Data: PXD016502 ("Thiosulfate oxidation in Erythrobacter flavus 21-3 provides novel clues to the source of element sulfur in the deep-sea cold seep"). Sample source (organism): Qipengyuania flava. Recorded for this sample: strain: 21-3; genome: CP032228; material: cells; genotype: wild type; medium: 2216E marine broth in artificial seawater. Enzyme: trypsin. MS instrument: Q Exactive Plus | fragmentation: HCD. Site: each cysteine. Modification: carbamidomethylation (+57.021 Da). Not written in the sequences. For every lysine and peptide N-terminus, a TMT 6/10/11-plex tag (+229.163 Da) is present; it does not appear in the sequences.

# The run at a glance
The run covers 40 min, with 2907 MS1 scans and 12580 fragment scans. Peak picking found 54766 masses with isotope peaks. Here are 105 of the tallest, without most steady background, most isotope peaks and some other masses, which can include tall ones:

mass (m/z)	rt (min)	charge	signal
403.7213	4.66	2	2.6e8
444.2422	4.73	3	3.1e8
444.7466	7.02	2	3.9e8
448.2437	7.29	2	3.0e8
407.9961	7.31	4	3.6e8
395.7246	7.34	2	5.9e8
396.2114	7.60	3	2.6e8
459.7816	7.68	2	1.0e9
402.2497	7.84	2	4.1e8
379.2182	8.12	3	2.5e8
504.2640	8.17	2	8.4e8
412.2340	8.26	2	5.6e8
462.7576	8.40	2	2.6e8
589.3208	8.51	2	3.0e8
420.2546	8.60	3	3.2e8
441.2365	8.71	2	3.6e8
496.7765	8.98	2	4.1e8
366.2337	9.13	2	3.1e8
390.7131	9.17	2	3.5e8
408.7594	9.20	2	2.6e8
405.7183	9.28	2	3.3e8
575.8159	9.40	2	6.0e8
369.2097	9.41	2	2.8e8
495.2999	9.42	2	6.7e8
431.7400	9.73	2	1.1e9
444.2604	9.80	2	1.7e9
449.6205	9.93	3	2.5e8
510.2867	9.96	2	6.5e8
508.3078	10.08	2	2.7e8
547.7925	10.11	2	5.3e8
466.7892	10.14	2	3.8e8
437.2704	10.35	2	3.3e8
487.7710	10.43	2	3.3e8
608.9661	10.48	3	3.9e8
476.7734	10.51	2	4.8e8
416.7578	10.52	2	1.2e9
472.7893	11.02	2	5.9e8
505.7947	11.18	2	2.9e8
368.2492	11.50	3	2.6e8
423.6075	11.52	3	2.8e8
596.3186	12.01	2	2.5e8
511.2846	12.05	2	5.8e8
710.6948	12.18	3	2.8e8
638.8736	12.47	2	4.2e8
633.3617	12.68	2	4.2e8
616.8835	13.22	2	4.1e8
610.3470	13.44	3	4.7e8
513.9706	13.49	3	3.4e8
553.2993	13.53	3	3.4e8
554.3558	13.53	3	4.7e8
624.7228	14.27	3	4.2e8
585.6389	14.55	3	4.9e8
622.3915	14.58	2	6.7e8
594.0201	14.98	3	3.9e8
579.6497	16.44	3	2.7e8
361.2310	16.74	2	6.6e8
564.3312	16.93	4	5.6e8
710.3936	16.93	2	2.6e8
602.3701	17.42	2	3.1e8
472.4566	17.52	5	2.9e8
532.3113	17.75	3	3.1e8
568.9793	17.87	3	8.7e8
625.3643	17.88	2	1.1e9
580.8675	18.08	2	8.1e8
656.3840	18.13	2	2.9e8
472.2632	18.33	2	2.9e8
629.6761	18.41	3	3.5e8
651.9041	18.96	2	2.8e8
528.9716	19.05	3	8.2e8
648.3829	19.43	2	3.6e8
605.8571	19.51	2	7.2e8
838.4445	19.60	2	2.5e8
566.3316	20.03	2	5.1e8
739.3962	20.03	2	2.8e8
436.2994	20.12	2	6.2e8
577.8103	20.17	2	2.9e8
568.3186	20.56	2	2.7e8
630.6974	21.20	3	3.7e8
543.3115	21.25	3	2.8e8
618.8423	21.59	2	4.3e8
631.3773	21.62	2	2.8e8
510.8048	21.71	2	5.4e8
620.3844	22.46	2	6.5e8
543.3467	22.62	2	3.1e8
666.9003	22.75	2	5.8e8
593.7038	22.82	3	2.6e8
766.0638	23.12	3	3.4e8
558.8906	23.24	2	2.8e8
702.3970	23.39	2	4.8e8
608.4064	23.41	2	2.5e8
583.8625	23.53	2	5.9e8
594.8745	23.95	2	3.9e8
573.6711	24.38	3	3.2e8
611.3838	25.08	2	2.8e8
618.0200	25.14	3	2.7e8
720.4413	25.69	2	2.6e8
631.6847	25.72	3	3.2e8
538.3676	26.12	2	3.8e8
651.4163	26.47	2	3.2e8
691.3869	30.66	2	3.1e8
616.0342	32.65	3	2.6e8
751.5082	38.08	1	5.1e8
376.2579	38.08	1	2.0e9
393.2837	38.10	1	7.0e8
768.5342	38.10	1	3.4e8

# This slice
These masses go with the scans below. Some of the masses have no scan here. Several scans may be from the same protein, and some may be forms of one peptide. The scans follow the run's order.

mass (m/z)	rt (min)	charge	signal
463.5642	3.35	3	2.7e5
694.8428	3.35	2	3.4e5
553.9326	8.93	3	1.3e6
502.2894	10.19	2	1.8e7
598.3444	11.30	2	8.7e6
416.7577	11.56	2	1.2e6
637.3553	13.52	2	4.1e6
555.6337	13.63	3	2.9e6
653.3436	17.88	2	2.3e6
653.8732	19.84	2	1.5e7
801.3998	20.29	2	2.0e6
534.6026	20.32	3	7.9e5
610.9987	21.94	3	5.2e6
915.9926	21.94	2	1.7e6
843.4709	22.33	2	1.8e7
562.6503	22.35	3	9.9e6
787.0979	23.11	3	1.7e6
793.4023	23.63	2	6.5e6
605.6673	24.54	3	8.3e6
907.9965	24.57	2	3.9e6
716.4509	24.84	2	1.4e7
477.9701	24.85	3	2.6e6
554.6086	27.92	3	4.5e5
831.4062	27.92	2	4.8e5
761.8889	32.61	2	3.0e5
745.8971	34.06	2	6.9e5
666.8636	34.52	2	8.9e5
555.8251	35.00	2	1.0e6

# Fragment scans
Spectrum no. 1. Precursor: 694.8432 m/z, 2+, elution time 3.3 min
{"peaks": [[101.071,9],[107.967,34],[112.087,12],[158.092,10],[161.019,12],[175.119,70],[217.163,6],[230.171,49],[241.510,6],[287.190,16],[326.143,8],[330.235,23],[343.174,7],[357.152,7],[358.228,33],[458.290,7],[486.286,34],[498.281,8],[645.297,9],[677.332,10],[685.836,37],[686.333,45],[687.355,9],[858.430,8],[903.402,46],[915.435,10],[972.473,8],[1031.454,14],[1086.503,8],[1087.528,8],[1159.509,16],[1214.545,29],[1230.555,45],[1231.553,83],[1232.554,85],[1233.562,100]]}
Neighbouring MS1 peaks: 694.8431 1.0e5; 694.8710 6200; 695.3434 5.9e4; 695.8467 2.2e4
Matches:
* GAQGGSGGGGGGGQR	very high
Source protein: Single-stranded DNA-binding protein (ssb, A0A222ESX6, Qipengyuania flava)
Fragment ions: 175.119 = y1 +R | 645.297 = y8 | 903.402 = y12 | 1031.454 = y13 +Q | 287.190 = b1 +G | 358.228 = b2 +A | 486.286 = b3 +Q | 687.355 = b6 +GGS | 858.430 = b9 +GGG | 915.435 = b10 +G | 972.473 = b11 +G | 1086.503 = b13 +GG | 158.092 = y1-NH3 | 343.174 = y3-NH3 | 330.235 = a2 | 458.290 = a3 | 685.836 = precursor-H2O(2+) | 686.333 = precursor-NH3(2+) | 101.071 = imm. Q | 112.087 = imm. R-NH3 | 230.171 = tag ion

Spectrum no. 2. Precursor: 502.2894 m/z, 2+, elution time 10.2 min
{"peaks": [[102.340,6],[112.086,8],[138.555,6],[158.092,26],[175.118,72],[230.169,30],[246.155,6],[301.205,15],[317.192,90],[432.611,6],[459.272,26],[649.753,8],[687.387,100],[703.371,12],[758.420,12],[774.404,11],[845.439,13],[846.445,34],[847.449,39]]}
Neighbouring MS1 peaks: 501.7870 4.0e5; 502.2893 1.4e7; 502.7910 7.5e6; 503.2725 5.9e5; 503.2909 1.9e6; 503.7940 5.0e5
Matches:
* AASLDAAR	moderate
Source protein: Tellurite resistance protein TerB (D0Y83_03660, A0A5P6N928, Qipengyuania flava), if the peptide is right
Fragment ions: 175.118 = y1 +R | 246.155 = y2 +A | 317.192 = y3 +A | 703.371 = y7 | 301.205 = b1 +A | 459.272 = b3 +AS | 687.387 = b5 +LD | 758.420 = b6 +A | 158.092 = y1-NH3 | 112.086 = imm. R-NH3 | 230.169 = tag ion

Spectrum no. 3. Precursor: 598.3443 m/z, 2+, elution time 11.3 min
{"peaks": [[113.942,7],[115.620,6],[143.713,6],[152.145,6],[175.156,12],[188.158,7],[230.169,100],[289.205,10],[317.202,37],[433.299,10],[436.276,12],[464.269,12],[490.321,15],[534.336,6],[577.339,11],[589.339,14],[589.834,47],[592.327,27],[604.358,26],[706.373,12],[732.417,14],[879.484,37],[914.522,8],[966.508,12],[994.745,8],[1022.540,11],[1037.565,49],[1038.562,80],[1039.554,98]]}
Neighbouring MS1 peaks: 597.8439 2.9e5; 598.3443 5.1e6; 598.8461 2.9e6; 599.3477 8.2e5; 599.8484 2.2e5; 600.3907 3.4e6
Matches:
* SFQNGGK	very high
Source protein: Single-stranded DNA-binding protein (ssb, A0A222ESX6, Qipengyuania flava)
Fragment ions: 433.299 = y2 +GK | 490.321 = y3 +G | 604.358 = y4 +N | 732.417 = y5 +Q | 879.484 = y6 +F | 317.202 = b1 +S | 464.269 = b2 +F | 592.327 = b3 +Q | 706.373 = b4 +N | 289.205 = a1 | 436.276 = a2 | 589.339 = precursor-H2O(2+) | 589.834 = precursor-NH3(2+) | 230.169 = tag ion

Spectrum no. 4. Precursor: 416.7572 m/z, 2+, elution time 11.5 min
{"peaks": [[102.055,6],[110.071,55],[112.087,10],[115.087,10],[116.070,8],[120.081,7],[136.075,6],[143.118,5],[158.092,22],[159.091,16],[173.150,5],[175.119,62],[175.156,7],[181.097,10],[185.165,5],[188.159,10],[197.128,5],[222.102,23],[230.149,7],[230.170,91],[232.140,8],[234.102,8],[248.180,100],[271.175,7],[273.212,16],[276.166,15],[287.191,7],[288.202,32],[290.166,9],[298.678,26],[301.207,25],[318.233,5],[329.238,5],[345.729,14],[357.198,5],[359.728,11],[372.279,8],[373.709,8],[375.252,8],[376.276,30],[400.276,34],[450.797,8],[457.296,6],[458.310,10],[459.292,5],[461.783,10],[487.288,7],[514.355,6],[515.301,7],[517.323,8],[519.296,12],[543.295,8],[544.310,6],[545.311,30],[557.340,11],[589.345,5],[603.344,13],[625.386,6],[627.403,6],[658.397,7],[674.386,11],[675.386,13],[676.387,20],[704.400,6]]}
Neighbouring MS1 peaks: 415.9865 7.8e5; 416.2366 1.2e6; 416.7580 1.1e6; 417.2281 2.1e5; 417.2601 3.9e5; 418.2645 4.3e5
Matches: no peptide assigned

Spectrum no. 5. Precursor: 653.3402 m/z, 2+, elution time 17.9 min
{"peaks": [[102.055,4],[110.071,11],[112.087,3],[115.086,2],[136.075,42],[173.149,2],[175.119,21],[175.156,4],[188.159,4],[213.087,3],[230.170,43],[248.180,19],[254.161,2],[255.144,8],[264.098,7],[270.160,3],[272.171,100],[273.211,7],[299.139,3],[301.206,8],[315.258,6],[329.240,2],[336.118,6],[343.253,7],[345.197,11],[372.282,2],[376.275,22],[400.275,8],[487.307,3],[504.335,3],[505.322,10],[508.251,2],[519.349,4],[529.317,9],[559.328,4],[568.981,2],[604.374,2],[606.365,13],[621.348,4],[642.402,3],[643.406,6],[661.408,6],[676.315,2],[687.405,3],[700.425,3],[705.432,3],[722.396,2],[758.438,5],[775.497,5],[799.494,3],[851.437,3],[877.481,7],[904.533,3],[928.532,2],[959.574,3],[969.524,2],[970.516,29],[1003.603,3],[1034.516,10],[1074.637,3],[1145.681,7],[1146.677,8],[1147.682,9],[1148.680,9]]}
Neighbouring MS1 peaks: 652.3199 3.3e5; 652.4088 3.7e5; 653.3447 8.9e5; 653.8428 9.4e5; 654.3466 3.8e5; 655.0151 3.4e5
Matches:
* IGFGM(ox)APDPR	high
Source protein: Tellurite resistance protein TerB (D0Y83_03660, A0A5P6N928, Qipengyuania flava)
Fragment ions: 175.119 = y1 +R | 272.171 = y2 +P | 343.253 = b1 +I | 400.275 = b2 +G | 1034.516 = b8 | 254.161 = y2-H2O | 255.144 = y2-NH3 | 687.405 = b5-CH4SO | 758.438 = b6-CH4SO | 970.516 = b8-CH4SO | 315.258 = a1 | 372.282 = a2 | 519.349 = a3 | 621.348 = precursor-CH4SO(2+) | 112.087 = imm. R-NH3 | 230.170 = tag ion

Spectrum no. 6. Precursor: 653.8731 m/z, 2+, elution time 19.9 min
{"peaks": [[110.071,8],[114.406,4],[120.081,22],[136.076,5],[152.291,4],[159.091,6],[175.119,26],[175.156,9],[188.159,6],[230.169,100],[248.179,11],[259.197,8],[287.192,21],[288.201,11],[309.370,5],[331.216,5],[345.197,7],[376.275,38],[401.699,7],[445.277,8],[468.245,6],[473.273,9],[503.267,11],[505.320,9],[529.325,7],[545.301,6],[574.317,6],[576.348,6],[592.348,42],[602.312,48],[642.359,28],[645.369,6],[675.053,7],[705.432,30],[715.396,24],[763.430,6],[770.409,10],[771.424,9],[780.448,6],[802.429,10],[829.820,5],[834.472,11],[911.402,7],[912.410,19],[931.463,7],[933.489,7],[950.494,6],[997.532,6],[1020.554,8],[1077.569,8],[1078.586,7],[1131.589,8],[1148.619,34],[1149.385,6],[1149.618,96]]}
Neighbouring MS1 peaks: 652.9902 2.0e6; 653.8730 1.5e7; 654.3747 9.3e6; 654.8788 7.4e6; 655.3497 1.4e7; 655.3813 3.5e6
Matches:
* GWEISEK	very high
Source protein: DUF559 domain-containing protein (EKJ_04130, A0A3T1CF11, Qipengyuania flava)
Fragment ions: 376.275 = y1 +K | 505.320 = y2 +E | 592.348 = y3 +S | 705.432 = y4 +I | 834.472 = y5 +E | 1020.554 = y6 +W | 287.192 = b1 +G | 473.273 = b2 +W | 602.312 = b3 +E | 715.396 = b4 +I | 802.429 = b5 +S | 931.463 = b6 +E | 259.197 = a1 | 445.277 = a2 | 574.317 = a3 | 159.091 = imm. W | 230.169 = tag ion

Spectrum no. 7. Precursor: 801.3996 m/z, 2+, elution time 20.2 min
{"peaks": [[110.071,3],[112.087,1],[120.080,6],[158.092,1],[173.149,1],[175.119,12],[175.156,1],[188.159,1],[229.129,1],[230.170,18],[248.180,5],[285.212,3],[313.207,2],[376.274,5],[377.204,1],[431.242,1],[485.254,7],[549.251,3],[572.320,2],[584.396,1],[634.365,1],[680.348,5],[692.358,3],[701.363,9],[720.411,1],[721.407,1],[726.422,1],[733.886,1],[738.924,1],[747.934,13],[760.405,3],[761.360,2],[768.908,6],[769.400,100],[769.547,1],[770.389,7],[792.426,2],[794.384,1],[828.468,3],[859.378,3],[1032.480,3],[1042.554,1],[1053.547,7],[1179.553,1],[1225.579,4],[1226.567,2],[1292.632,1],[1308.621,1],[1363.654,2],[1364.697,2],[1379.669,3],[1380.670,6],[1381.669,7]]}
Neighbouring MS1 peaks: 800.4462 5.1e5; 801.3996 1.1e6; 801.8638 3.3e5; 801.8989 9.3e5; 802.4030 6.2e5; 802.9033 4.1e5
Matches:
* M(ox)GDNFASGAFIAR	high
Source protein: Sorbosone dehydrogenase family protein (D0Y83_02905, A0A5P6N8J6, Qipengyuania flava)
Fragment ions: 175.119 = y1 +R | 634.365 = y6 | 721.407 = y7 +S | 792.426 = y8 +A | 1053.547 = y10 +NF | 1225.579 = y12 +GD | 377.204 = b1 +M(ox) | 549.251 = b3 +GD | 158.092 = y1-NH3 | 229.129 = y2-NH3 | 485.254 = b3-CH4SO | 1179.553 = b10-CH4SO | 769.400 = precursor-CH4SO(2+) | 112.087 = imm. R-NH3 | 120.080 = imm. F | 230.170 = tag ion

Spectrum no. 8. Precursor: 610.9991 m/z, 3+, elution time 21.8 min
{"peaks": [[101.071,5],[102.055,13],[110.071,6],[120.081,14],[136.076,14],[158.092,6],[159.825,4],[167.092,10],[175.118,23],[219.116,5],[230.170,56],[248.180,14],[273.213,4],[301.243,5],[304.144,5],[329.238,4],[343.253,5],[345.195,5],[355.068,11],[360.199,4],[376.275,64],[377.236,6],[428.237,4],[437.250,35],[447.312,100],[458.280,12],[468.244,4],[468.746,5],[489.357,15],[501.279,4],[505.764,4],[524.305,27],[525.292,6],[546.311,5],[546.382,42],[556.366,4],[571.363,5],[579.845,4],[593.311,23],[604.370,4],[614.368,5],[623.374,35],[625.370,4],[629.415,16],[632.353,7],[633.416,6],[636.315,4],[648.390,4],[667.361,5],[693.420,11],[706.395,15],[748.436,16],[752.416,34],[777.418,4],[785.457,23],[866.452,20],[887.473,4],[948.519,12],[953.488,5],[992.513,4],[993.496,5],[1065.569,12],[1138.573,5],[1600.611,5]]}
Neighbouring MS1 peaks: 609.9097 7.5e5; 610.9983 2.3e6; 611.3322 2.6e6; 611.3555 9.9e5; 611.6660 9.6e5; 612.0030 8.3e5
Matches:
* FFVENSGQM(ox)VAK	very high
Source protein: Glycosyltransferase family 1 protein (D0Y83_12460, A0A5P6ND96, Qipengyuania flava)
Fragment ions: 376.275 = y1 +K | 447.312 = y2 +A | 546.382 = y3 +V | 693.420 = y4 +M(ox) | 377.236 = b1 +F | 524.305 = b2 +F | 623.374 = b3 +V | 752.416 = b4 +E | 866.452 = b5 +N | 953.488 = b6 +S | 1138.573 = b8 +GQ | 629.415 = y4-CH4SO | 992.513 = b7-H2O | 993.496 = b7-NH3 | 101.071 = imm. Q | 102.055 = imm. E | 120.081 = imm. F | 230.170 = tag ion

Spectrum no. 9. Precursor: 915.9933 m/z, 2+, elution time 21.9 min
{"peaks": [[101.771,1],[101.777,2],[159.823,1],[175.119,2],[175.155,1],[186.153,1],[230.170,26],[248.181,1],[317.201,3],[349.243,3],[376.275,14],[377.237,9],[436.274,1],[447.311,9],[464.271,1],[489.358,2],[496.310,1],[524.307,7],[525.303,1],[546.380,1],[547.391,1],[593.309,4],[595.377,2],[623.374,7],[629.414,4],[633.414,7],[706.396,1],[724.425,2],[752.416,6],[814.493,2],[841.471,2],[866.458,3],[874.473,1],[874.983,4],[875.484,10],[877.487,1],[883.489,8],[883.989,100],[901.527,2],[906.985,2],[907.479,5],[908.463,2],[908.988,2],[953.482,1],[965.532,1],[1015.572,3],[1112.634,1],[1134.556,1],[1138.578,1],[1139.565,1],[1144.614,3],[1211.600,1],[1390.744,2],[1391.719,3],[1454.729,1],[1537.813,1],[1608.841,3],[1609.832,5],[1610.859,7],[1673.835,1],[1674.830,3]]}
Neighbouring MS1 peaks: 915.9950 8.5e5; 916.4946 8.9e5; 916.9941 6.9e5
Same neutral mass as scan 8, at another charge and at about the same time. Recurring here: that scan's b3, b4, b5, b6, b8, y1, y2 and y3.
Matches:
* FFVENSGQM(ox)VAK	very high
Source protein: Glycosyltransferase family 1 protein (D0Y83_12460, A0A5P6ND96, Qipengyuania flava)
Fragment ions: 376.275 = y1 +K | 447.311 = y2 +A | 546.380 = y3 +V | 965.532 = y7 | 377.237 = b1 +F | 524.307 = b2 +F | 623.374 = b3 +V | 752.416 = b4 +E | 866.458 = b5 +N | 953.482 = b6 +S | 1138.578 = b8 +GQ | 629.414 = y4-CH4SO | 814.493 = y6-CH4SO | 901.527 = y7-CH4SO | 1015.572 = y8-CH4SO | 1144.614 = y9-CH4SO | 1390.744 = y11-CH4SO | 1391.719 = b11-CH4SO | 349.243 = a1 | 496.310 = a2 | 595.377 = a3 | 724.425 = a4 | 883.989 = precursor-CH4SO(2+) | 906.985 = precursor-H2O(2+) | 907.479 = precursor-NH3(2+) | 230.170 = tag ion

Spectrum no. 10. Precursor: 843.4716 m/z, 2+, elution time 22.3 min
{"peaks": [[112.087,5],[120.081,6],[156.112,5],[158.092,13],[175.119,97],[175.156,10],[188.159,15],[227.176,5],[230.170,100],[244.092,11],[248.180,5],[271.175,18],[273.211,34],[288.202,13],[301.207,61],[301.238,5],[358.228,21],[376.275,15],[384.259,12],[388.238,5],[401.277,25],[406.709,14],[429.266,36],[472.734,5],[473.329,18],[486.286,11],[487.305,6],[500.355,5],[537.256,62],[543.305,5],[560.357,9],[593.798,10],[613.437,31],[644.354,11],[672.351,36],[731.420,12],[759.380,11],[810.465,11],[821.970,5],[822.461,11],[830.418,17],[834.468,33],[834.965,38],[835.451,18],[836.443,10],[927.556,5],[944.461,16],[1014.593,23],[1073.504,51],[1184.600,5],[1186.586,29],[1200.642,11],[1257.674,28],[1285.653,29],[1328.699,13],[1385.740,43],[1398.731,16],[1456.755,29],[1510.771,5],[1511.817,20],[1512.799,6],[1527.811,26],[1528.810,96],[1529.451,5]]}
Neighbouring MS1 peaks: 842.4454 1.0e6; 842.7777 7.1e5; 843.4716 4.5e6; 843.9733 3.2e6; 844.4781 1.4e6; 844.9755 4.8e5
Matches:
* AGAGGESANELVLLR	very high
Source protein: Sorbosone dehydrogenase family protein (D0Y83_02905, A0A5P6N8J6, Qipengyuania flava)
Fragment ions: 175.119 = y1 +R | 288.202 = y2 +L | 500.355 = y4 +VL | 613.437 = y5 +L | 927.556 = y8 +ANE | 1014.593 = y9 +S | 1200.642 = y11 +GE | 1257.674 = y12 +G | 1328.699 = y13 +A | 1385.740 = y14 +G | 301.207 = b1 +A | 358.228 = b2 +G | 429.266 = b3 +A | 486.286 = b4 +G | 543.305 = b5 +G | 672.351 = b6 +E | 759.380 = b7 +S | 830.418 = b8 +A | 944.461 = b9 +N | 1073.504 = b10 +E | 1186.586 = b11 +L | 1285.653 = b12 +V | 1398.731 = b13 +L | 1511.817 = b14 +L | 158.092 = y1-NH3 | 271.175 = y2-NH3 | 384.259 = y3-NH3 | 273.211 = a1 | 644.354 = a6 | 834.468 = precursor-H2O(2+) | 834.965 = precursor-NH3(2+) | 227.176 = LL internal | 244.092 = NE internal | 112.087 = imm. R-NH3 | 230.170 = tag ion

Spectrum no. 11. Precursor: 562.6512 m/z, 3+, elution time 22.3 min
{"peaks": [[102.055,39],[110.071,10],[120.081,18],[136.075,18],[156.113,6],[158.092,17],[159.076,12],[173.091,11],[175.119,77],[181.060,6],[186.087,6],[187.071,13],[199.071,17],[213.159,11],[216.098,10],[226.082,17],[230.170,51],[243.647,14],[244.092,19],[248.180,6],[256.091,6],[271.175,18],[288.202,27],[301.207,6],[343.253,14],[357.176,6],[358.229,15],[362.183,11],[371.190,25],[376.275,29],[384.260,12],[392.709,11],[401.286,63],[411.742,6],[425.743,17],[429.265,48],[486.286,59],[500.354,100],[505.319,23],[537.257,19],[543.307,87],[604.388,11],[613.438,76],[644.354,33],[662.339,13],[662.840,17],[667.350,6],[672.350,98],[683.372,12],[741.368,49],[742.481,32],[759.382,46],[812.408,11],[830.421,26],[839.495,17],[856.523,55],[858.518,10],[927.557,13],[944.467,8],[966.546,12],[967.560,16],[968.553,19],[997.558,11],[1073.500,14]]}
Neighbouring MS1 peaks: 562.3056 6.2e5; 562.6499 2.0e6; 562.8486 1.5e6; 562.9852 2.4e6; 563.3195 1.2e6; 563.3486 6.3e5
The same neutral mass as scan 10, in a different charge state and at about the same time. Recurring here: scan 10's b8, b9, b10, y1, y2, y4, y5 and y8.
Matches:
* AGAGGESANELVLLR	very high
Source protein: Sorbosone dehydrogenase family protein (D0Y83_02905, A0A5P6N8J6, Qipengyuania flava)
Fragment ions: 175.119 = y1 +R | 288.202 = y2 +L | 401.286 = y3 +L | 500.354 = y4 +V | 613.438 = y5 +L | 742.481 = y6 +E | 856.523 = y7 +N | 927.557 = y8 +A | 301.207 = b1 +A | 358.229 = b2 +G | 429.265 = b3 +A | 486.286 = b4 +G | 543.307 = b5 +G | 672.350 = b6 +E | 759.382 = b7 +S | 830.421 = b8 +A | 944.467 = b9 +N | 1073.500 = b10 +E | 158.092 = y1-NH3 | 271.175 = y2-NH3 | 384.260 = y3-NH3 | 839.495 = y7-NH3 | 997.558 = y9-NH3 | 741.368 = b7-H2O | 812.408 = b8-H2O | 644.354 = a6 | 159.076 = SA internal | 186.087 = AN internal | 187.071 = GE internal | 213.159 = LV internal | 216.098 = NE-CO internal | 226.082 = NE-H2O internal | 244.092 = NE internal | 357.176 = NEL internal | 102.055 = imm. E | 230.170 = tag ion

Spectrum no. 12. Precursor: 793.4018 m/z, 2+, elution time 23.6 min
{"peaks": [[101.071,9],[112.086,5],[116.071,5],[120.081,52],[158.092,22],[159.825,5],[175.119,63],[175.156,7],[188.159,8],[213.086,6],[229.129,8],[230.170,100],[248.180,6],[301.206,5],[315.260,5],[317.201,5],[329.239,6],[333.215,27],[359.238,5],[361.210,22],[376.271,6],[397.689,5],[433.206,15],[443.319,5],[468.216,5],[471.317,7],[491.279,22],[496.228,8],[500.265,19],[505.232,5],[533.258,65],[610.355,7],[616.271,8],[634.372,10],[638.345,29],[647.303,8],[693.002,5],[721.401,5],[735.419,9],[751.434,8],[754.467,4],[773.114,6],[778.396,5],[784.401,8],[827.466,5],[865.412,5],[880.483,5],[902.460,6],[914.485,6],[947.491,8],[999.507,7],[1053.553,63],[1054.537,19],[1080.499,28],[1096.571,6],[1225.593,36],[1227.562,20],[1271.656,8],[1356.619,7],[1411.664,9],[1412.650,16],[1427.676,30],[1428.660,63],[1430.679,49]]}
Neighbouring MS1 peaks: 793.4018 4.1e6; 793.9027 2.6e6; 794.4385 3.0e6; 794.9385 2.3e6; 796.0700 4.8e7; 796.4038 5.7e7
Against scan 7, this peptide measures about 16.00 Da lighter. The peaks in common include that scan's y1, y6, y7, y10 and y12. Shifted by that mass: scan 7's b1 to 361.210, b3 to 533.258.
Matches:
* MGDNFASGAFIAR	very high
Source protein: Sorbosone dehydrogenase family protein (D0Y83_02905, A0A5P6N8J6, Qipengyuania flava)
Fragment ions: 175.119 = y1 +R | 359.238 = y3 +IA | 634.372 = y6 +GAF | 721.401 = y7 +S | 1053.553 = y10 +NFA | 1225.593 = y12 +GD | 361.210 = b1 +M | 533.258 = b3 +GD | 647.303 = b4 +N | 865.412 = b6 +FA | 1080.499 = b9 +SGA | 1227.562 = b10 +F | 1411.664 = b12 +IA | 158.092 = y1-NH3 | 229.129 = y2-NH3 | 333.215 = a1 | 784.401 = precursor-H2O(2+) | 112.086 = imm. R-NH3 | 120.081 = imm. F | 230.170 = tag ion

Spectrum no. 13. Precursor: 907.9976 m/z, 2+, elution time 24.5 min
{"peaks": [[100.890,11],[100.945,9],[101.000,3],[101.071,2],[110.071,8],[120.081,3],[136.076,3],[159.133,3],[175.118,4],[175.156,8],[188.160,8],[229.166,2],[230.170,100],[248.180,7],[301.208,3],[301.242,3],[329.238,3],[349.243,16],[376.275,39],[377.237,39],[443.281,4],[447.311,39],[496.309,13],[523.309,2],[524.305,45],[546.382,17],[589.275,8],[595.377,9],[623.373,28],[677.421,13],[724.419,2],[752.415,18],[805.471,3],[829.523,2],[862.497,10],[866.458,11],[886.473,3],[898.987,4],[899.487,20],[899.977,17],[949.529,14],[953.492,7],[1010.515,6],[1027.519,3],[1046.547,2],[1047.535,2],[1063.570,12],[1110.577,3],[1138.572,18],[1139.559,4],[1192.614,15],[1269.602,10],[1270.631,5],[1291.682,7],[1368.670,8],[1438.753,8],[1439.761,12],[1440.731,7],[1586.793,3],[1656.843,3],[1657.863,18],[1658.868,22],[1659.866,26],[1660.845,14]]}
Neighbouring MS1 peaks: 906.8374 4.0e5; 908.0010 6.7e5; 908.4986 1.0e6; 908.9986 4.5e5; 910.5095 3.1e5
Against scan 9, this peptide measures about 15.99 Da lighter. Shared peaks include that scan's b3, b4, b5, b6, b8, y1, y2 and y3. Shifted by that mass: that scan's y7 to 949.529.
Matches:
* FFVENSGQMVAK	very high
Source protein: Glycosyltransferase family 1 protein (D0Y83_12460, A0A5P6ND96, Qipengyuania flava)
Fragment ions: 376.275 = y1 +K | 447.311 = y2 +A | 546.382 = y3 +V | 677.421 = y4 +M | 805.471 = y5 +Q | 862.497 = y6 +G | 949.529 = y7 +S | 1063.570 = y8 +N | 1192.614 = y9 +E | 1291.682 = y10 +V | 1438.753 = y11 +F | 377.237 = b1 +F | 524.305 = b2 +F | 623.373 = b3 +V | 752.415 = b4 +E | 866.458 = b5 +N | 953.492 = b6 +S | 1010.515 = b7 +G | 1138.572 = b8 +Q | 1269.602 = b9 +M | 1368.670 = b10 +V | 1046.547 = y8-NH3 | 349.243 = a1 | 496.309 = a2 | 595.377 = a3 | 724.419 = a4 | 1110.577 = a8 | 898.987 = precursor-H2O(2+) | 899.487 = precursor-NH3(2+) | 101.071 = imm. Q | 120.081 = imm. F | 230.170 = tag ion | 1439.761 = y11 isotope

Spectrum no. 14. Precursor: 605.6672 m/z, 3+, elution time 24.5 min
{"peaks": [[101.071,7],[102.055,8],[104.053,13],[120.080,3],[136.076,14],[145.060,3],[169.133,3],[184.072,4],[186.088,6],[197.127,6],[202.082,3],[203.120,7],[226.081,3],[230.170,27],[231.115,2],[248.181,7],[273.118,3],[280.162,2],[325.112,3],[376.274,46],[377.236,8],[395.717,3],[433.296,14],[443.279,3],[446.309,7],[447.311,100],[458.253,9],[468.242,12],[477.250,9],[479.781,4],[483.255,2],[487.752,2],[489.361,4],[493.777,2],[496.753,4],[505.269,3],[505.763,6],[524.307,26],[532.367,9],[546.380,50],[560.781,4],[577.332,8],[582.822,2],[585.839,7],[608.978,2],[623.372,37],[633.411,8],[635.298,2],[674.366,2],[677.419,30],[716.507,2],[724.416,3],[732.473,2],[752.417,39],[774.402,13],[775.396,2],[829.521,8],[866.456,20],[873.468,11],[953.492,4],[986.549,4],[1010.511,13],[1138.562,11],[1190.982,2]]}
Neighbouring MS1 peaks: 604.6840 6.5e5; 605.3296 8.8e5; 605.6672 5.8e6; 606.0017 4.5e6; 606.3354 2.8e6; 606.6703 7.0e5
The same neutral mass as scan 13, at another charge and at about the same time. Recurring here: that scan's b5, b6, b7, b8, y1, y2, y3 and y4.
Matches:
* FFVENSGQMVAK	very high
Source protein: Glycosyltransferase family 1 protein (D0Y83_12460, A0A5P6ND96, Qipengyuania flava)
Fragment ions: 376.274 = y1 +K | 447.311 = y2 +A | 546.380 = y3 +V | 677.419 = y4 +M | 377.236 = b1 +F | 524.307 = b2 +F | 623.372 = b3 +V | 752.417 = b4 +E | 866.456 = b5 +N | 953.492 = b6 +S | 1010.511 = b7 +G | 1138.562 = b8 +Q | 724.416 = a4 | 145.060 = SG internal | 184.072 = NS-H2O internal | 186.088 = GQ internal | 202.082 = NS internal | 203.120 = MV-CO internal | 231.115 = MV internal | 273.118 = SGQ internal | 101.071 = imm. Q | 102.055 = imm. E | 104.053 = imm. M | 120.080 = imm. F | 230.170 = tag ion

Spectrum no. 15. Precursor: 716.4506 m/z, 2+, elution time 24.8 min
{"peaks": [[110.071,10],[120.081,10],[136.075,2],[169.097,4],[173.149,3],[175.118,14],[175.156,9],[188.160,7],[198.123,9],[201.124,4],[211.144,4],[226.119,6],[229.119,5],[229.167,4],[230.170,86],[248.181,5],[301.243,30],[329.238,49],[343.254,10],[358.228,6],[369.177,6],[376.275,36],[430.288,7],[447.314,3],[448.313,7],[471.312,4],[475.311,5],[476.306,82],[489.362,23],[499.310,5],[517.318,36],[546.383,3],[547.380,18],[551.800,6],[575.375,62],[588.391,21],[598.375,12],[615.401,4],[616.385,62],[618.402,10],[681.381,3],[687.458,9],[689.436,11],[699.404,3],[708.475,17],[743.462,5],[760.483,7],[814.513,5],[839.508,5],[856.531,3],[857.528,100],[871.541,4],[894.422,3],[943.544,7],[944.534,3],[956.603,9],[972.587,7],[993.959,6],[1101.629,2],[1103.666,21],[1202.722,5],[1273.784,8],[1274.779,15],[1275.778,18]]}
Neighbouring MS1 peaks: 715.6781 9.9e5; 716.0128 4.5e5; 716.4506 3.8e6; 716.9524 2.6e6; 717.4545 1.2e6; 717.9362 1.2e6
Matches:
* VFVPAAELK	very high
Source protein: Aldehyde dehydrogenase family protein (D0Y83_08920, A0A222EVF2, Qipengyuania flava)
Fragment ions: 376.275 = y1 +K | 489.362 = y2 +L | 618.402 = y3 +E | 689.436 = y4 +A | 760.483 = y5 +A | 857.528 = y6 +P | 956.603 = y7 +V | 1103.666 = y8 +F | 329.238 = b1 +V | 476.306 = b2 +F | 575.375 = b3 +V | 743.462 = b5 +PA | 943.544 = b7 +AE | 301.243 = a1 | 448.313 = a2 | 547.380 = a3 | 169.097 = PA internal | 369.177 = PAAE internal | 120.081 = imm. F | 230.170 = tag ion

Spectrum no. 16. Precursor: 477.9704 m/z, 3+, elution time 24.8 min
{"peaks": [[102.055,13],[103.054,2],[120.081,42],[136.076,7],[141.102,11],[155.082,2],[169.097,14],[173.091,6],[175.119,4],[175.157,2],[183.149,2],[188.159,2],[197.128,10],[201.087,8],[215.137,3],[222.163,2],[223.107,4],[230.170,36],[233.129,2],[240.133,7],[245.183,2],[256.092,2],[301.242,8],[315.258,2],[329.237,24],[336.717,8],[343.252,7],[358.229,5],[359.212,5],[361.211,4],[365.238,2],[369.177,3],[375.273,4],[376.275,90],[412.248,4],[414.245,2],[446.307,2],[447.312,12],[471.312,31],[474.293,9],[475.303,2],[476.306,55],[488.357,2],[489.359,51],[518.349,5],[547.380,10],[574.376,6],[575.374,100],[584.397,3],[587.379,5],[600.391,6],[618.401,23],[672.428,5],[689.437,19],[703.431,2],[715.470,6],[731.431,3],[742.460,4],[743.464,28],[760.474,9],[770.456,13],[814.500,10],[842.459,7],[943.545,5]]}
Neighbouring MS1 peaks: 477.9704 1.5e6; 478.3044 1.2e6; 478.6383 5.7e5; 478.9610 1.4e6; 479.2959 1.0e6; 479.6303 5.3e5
Same neutral mass as scan 15, in a different charge state and at about the same time. Shared peaks include scan 15's b3, b5, b7, y1, y2, y3, y4 and y5.
Matches:
* VFVPAAELK	very high
Source protein: Aldehyde dehydrogenase family protein (D0Y83_08920, A0A222EVF2, Qipengyuania flava)
Fragment ions: 376.275 = y1 +K | 489.359 = y2 +L | 245.183 = y2(2+) | 618.401 = y3 +E | 689.437 = y4 +A | 760.474 = y5 +A | 329.237 = b1 +V | 476.306 = b2 +F | 575.374 = b3 +V | 672.428 = b4 +P | 743.464 = b5 +A | 814.500 = b6 +A | 943.545 = b7 +E | 600.391 = y3-H2O | 742.460 = y5-H2O | 301.242 = a1 | 547.380 = a3 | 715.470 = a5 | 141.102 = PA-CO internal | 169.097 = PA internal | 173.091 = AE-CO internal | 197.128 = VP internal | 201.087 = AE internal | 240.133 = PAA internal | 369.177 = PAAE internal | 102.055 = imm. E | 120.081 = imm. F | 230.170 = tag ion

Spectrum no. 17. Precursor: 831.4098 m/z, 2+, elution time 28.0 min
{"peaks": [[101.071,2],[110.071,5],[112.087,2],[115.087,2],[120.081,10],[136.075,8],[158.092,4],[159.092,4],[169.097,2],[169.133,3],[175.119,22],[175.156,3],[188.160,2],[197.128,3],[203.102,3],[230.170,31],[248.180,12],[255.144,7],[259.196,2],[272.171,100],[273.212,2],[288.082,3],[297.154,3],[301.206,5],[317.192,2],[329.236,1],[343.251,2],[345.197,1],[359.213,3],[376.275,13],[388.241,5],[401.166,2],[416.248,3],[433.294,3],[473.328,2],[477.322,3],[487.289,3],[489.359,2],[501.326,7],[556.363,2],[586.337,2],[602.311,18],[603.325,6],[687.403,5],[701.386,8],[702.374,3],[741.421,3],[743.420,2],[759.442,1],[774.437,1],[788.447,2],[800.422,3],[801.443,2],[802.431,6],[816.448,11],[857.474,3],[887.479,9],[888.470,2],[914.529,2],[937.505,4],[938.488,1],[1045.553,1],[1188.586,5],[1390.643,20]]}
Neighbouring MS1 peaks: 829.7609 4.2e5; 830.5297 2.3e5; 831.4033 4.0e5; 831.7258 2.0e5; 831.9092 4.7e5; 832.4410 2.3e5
Matches:
* ASLWEAWDSDPR	very high
Source protein: 2-keto-3-deoxygluconate kinase (kdgK, A0A3T1CL95, Qipengyuania flava)
Fragment ions: 175.119 = y1 +R | 272.171 = y2 +P | 301.206 = b1 +A | 388.241 = b2 +S | 501.326 = b3 +L | 687.403 = b4 +W | 816.448 = b5 +E | 887.479 = b6 +A | 1188.586 = b8 +WD | 1390.643 = b10 +SD | 158.092 = y1-NH3 | 255.144 = y2-NH3 | 273.212 = a1 | 473.328 = a3 | 788.447 = a5 | 112.087 = imm. R-NH3 | 159.092 = imm. W | 230.170 = tag ion

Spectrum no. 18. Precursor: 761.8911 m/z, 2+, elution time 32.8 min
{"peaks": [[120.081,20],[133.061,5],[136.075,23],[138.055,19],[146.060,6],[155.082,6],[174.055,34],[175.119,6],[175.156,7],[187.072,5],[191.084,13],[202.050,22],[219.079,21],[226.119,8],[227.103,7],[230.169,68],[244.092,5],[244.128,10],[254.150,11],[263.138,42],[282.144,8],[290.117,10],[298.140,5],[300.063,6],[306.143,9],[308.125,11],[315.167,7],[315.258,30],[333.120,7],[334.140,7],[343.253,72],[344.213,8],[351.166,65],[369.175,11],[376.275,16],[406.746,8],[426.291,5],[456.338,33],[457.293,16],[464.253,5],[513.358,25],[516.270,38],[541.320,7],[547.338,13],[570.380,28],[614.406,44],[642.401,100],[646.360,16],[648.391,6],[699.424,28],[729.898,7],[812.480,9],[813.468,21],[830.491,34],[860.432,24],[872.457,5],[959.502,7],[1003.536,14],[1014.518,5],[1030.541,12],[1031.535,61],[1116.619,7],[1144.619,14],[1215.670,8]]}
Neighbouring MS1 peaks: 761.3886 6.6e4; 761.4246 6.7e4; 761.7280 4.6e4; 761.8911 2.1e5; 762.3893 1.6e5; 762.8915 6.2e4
Matches:
* NLLENW(diox)IAM(ox)AA	high
Source protein: Anthranilate phosphoribosyltransferase (trpD, A0A3T1CIY9, Qipengyuania flava)
Fragment ions: 308.125 = y3 +M(ox)AA | 344.213 = b1 +N | 457.293 = b2 +L | 570.380 = b3 +L | 699.424 = b4 +E | 813.468 = b5 +N | 1031.535 = b6 +W(diox) | 1144.619 = b7 +I | 244.128 = y3-CH4SO | 290.117 = y3-H2O | 315.167 = y4-CH4SO | 1014.518 = b6-NH3 | 1003.536 = a6 | 1116.619 = a7 | 230.169 = tag ion

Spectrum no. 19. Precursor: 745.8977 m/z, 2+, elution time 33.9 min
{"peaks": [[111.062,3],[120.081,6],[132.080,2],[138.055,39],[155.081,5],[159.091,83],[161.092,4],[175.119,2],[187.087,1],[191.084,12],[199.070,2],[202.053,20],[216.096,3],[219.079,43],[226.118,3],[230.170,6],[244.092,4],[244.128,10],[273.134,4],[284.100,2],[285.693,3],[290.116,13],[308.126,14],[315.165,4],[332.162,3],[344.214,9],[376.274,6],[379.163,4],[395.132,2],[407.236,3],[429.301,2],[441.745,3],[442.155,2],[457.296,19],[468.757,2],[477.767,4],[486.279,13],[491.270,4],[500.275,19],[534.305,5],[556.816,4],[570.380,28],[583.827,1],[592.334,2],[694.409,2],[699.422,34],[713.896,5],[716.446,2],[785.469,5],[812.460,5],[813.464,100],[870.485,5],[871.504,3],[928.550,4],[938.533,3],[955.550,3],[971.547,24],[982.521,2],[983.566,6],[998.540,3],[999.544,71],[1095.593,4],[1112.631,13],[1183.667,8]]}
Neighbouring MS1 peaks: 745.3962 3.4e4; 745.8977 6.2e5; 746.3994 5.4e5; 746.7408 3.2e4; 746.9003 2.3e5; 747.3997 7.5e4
Compared with scan 18, this peptide measures about 31.99 Da lighter. The peaks in common include scan 18's b1, b2, b3, b4, b5 and y3. Shifted by that mass: that scan's b6 to 999.544, b7 to 1112.631.
Matches:
* NLLENWIAM(ox)AA	very high
Source protein: Anthranilate phosphoribosyltransferase (trpD, A0A3T1CIY9, Qipengyuania flava)
Fragment ions: 161.092 = y2 +AA | 308.126 = y3 +M(ox) | 379.163 = y4 +A | 344.214 = b1 +N | 457.296 = b2 +L | 570.380 = b3 +L | 699.422 = b4 +E | 813.464 = b5 +N | 999.544 = b6 +W | 1112.631 = b7 +I | 1183.667 = b8 +A | 244.128 = y3-CH4SO | 290.116 = y3-H2O | 315.165 = y4-CH4SO | 982.521 = b6-NH3 | 1095.593 = b7-NH3 | 429.301 = a2 | 785.469 = a5 | 971.547 = a6 | 713.896 = precursor-CH4SO(2+) | 191.084 = AM(ox)-CO internal | 216.096 = EN-CO internal | 219.079 = AM(ox) internal | 244.092 = EN internal | 332.162 = IAM(ox) internal | 159.091 = imm. W | 230.170 = tag ion

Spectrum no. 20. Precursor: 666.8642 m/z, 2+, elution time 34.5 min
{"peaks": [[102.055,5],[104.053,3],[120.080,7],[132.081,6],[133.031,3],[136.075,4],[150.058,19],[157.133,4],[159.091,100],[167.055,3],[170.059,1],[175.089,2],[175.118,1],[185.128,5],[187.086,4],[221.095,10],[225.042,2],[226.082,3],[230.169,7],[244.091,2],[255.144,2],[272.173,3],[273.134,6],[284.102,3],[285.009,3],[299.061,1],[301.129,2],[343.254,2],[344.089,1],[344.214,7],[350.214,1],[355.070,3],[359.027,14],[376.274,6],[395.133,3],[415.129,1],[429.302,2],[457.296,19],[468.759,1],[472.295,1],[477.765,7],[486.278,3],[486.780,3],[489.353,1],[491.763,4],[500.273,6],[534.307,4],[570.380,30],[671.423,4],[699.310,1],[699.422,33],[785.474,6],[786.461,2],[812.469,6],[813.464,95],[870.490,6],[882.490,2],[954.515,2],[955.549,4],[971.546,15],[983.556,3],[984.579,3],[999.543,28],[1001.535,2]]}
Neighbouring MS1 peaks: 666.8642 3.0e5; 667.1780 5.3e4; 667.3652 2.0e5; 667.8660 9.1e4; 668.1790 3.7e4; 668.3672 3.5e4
Relative to scan 19, this peptide measures about 158.07 Da lighter. Recurring here: that scan's b1, b2, b3, b4, b5 and b6. Shifted by that mass: scan 19's y3 to 150.058 (y1 here), y4 to 221.095 (y2 here).
Matches:
* NLLENWIAM	very high
Source protein: Anthranilate phosphoribosyltransferase (trpD, A0A3T1CIY9, Qipengyuania flava)
Fragment ions: 150.058 = y1 +M | 221.095 = y2 +A | 344.214 = b1 +N | 457.296 = b2 +L | 570.380 = b3 +L | 699.422 = b4 +E | 813.464 = b5 +N | 999.543 = b6 +W | 429.302 = a2 | 671.423 = a4 | 785.474 = a5 | 971.546 = a6 | 157.133 = IA-CO internal | 185.128 = IA internal | 226.082 = EN-H2O internal | 244.091 = EN internal | 273.134 = NW-CO internal | 301.129 = NW internal | 102.055 = imm. E | 104.053 = imm. M | 159.091 = imm. W | 230.169 = tag ion

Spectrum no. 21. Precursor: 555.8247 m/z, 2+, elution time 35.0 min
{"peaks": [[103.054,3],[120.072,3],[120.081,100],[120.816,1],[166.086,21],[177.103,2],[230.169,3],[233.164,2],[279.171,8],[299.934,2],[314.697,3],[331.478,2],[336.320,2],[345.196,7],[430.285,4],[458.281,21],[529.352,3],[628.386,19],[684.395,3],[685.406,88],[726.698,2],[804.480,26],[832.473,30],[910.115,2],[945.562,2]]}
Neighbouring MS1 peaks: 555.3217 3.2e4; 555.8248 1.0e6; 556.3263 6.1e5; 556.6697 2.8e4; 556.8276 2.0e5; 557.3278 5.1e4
Matches:
* DLVAGFLF	very high
Source protein: Sorbosone dehydrogenase family protein (D0Y83_02905, A0A5P6N8J6, Qipengyuania flava)
Fragment ions: 166.086 = y1 +F | 279.171 = y2 +L | 345.196 = b1 +D | 458.281 = b2 +L | 628.386 = b4 +VA | 685.406 = b5 +G | 832.473 = b6 +F | 945.562 = b7 +L | 430.285 = a2 | 529.352 = a3 | 804.480 = a6 | 120.081 = imm. F | 230.169 = tag ion

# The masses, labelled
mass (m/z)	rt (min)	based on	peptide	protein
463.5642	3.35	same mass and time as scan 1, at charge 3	GAQGGSGGGGGGGQR	ssb
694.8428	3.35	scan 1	GAQGGSGGGGGGGQR	ssb
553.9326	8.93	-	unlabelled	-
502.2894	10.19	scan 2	AASLDAAR (uncertain)	Tellurite resistance protein TerB (A0A5P6N928), if the peptide is right
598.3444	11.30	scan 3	SFQNGGK	ssb
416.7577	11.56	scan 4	unlabelled	-
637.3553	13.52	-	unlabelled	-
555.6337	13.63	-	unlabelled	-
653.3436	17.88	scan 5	IGFGM(ox)APDPR	Tellurite resistance protein TerB (A0A5P6N928)
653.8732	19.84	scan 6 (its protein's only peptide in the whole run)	GWEISEK	DUF559 domain-containing protein (A0A3T1CF11) (rests on one peptide)
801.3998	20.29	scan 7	M(ox)GDNFASGAFIAR	Sorbosone dehydrogenase family protein (A0A5P6N8J6)
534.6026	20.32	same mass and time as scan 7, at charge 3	M(ox)GDNFASGAFIAR	Sorbosone dehydrogenase family protein (A0A5P6N8J6)
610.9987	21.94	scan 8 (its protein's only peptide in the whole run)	FFVENSGQM(ox)VAK	Glycosyltransferase family 1 protein (A0A5P6ND96) (rests on one peptide)
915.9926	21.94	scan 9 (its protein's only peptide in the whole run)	FFVENSGQM(ox)VAK	Glycosyltransferase family 1 protein (A0A5P6ND96) (rests on one peptide)
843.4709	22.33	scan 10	AGAGGESANELVLLR	Sorbosone dehydrogenase family protein (A0A5P6N8J6)
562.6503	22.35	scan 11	AGAGGESANELVLLR	Sorbosone dehydrogenase family protein (A0A5P6N8J6)
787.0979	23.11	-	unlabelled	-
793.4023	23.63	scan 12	MGDNFASGAFIAR	Sorbosone dehydrogenase family protein (A0A5P6N8J6)
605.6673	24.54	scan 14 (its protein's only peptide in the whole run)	FFVENSGQMVAK	Glycosyltransferase family 1 protein (A0A5P6ND96) (rests on one peptide)
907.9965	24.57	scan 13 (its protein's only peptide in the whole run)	FFVENSGQMVAK	Glycosyltransferase family 1 protein (A0A5P6ND96) (rests on one peptide)
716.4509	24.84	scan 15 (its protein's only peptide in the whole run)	VFVPAAELK	Aldehyde dehydrogenase family protein (A0A222EVF2) (rests on one peptide)
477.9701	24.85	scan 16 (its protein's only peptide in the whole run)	VFVPAAELK	Aldehyde dehydrogenase family protein (A0A222EVF2) (rests on one peptide)
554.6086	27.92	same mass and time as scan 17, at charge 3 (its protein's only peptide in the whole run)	ASLWEAWDSDPR	kdgK (rests on one peptide)
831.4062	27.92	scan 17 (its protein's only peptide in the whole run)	ASLWEAWDSDPR	kdgK (rests on one peptide)
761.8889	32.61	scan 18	NLLENW(diox)IAM(ox)AA	trpD
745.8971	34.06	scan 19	NLLENWIAM(ox)AA	trpD
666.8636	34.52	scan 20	NLLENWIAM	trpD
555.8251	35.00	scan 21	DLVAGFLF	Sorbosone dehydrogenase family protein (A0A5P6N8J6)

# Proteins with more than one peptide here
- Scans 1 and 3: 2 peptides of Single-stranded DNA-binding protein (ssb, A0A222ESX6, Qipengyuania flava). These scans cover residues 22-28 and 116-130 of its 182 residues.
- Scans 7, 10, 11, 12 and 21: 3 peptides of Sorbosone dehydrogenase family protein (D0Y83_02905, A0A5P6N8J6, Qipengyuania flava). These scans cover residues 120-127, 130-144 and 360-372 of its 487 residues.
- Scans 18, 19 and 20: 2 peptides of Anthranilate phosphoribosyltransferase (trpD, A0A3T1CIY9, Qipengyuania flava). These scans cover residues 320-330 of its 330 residues.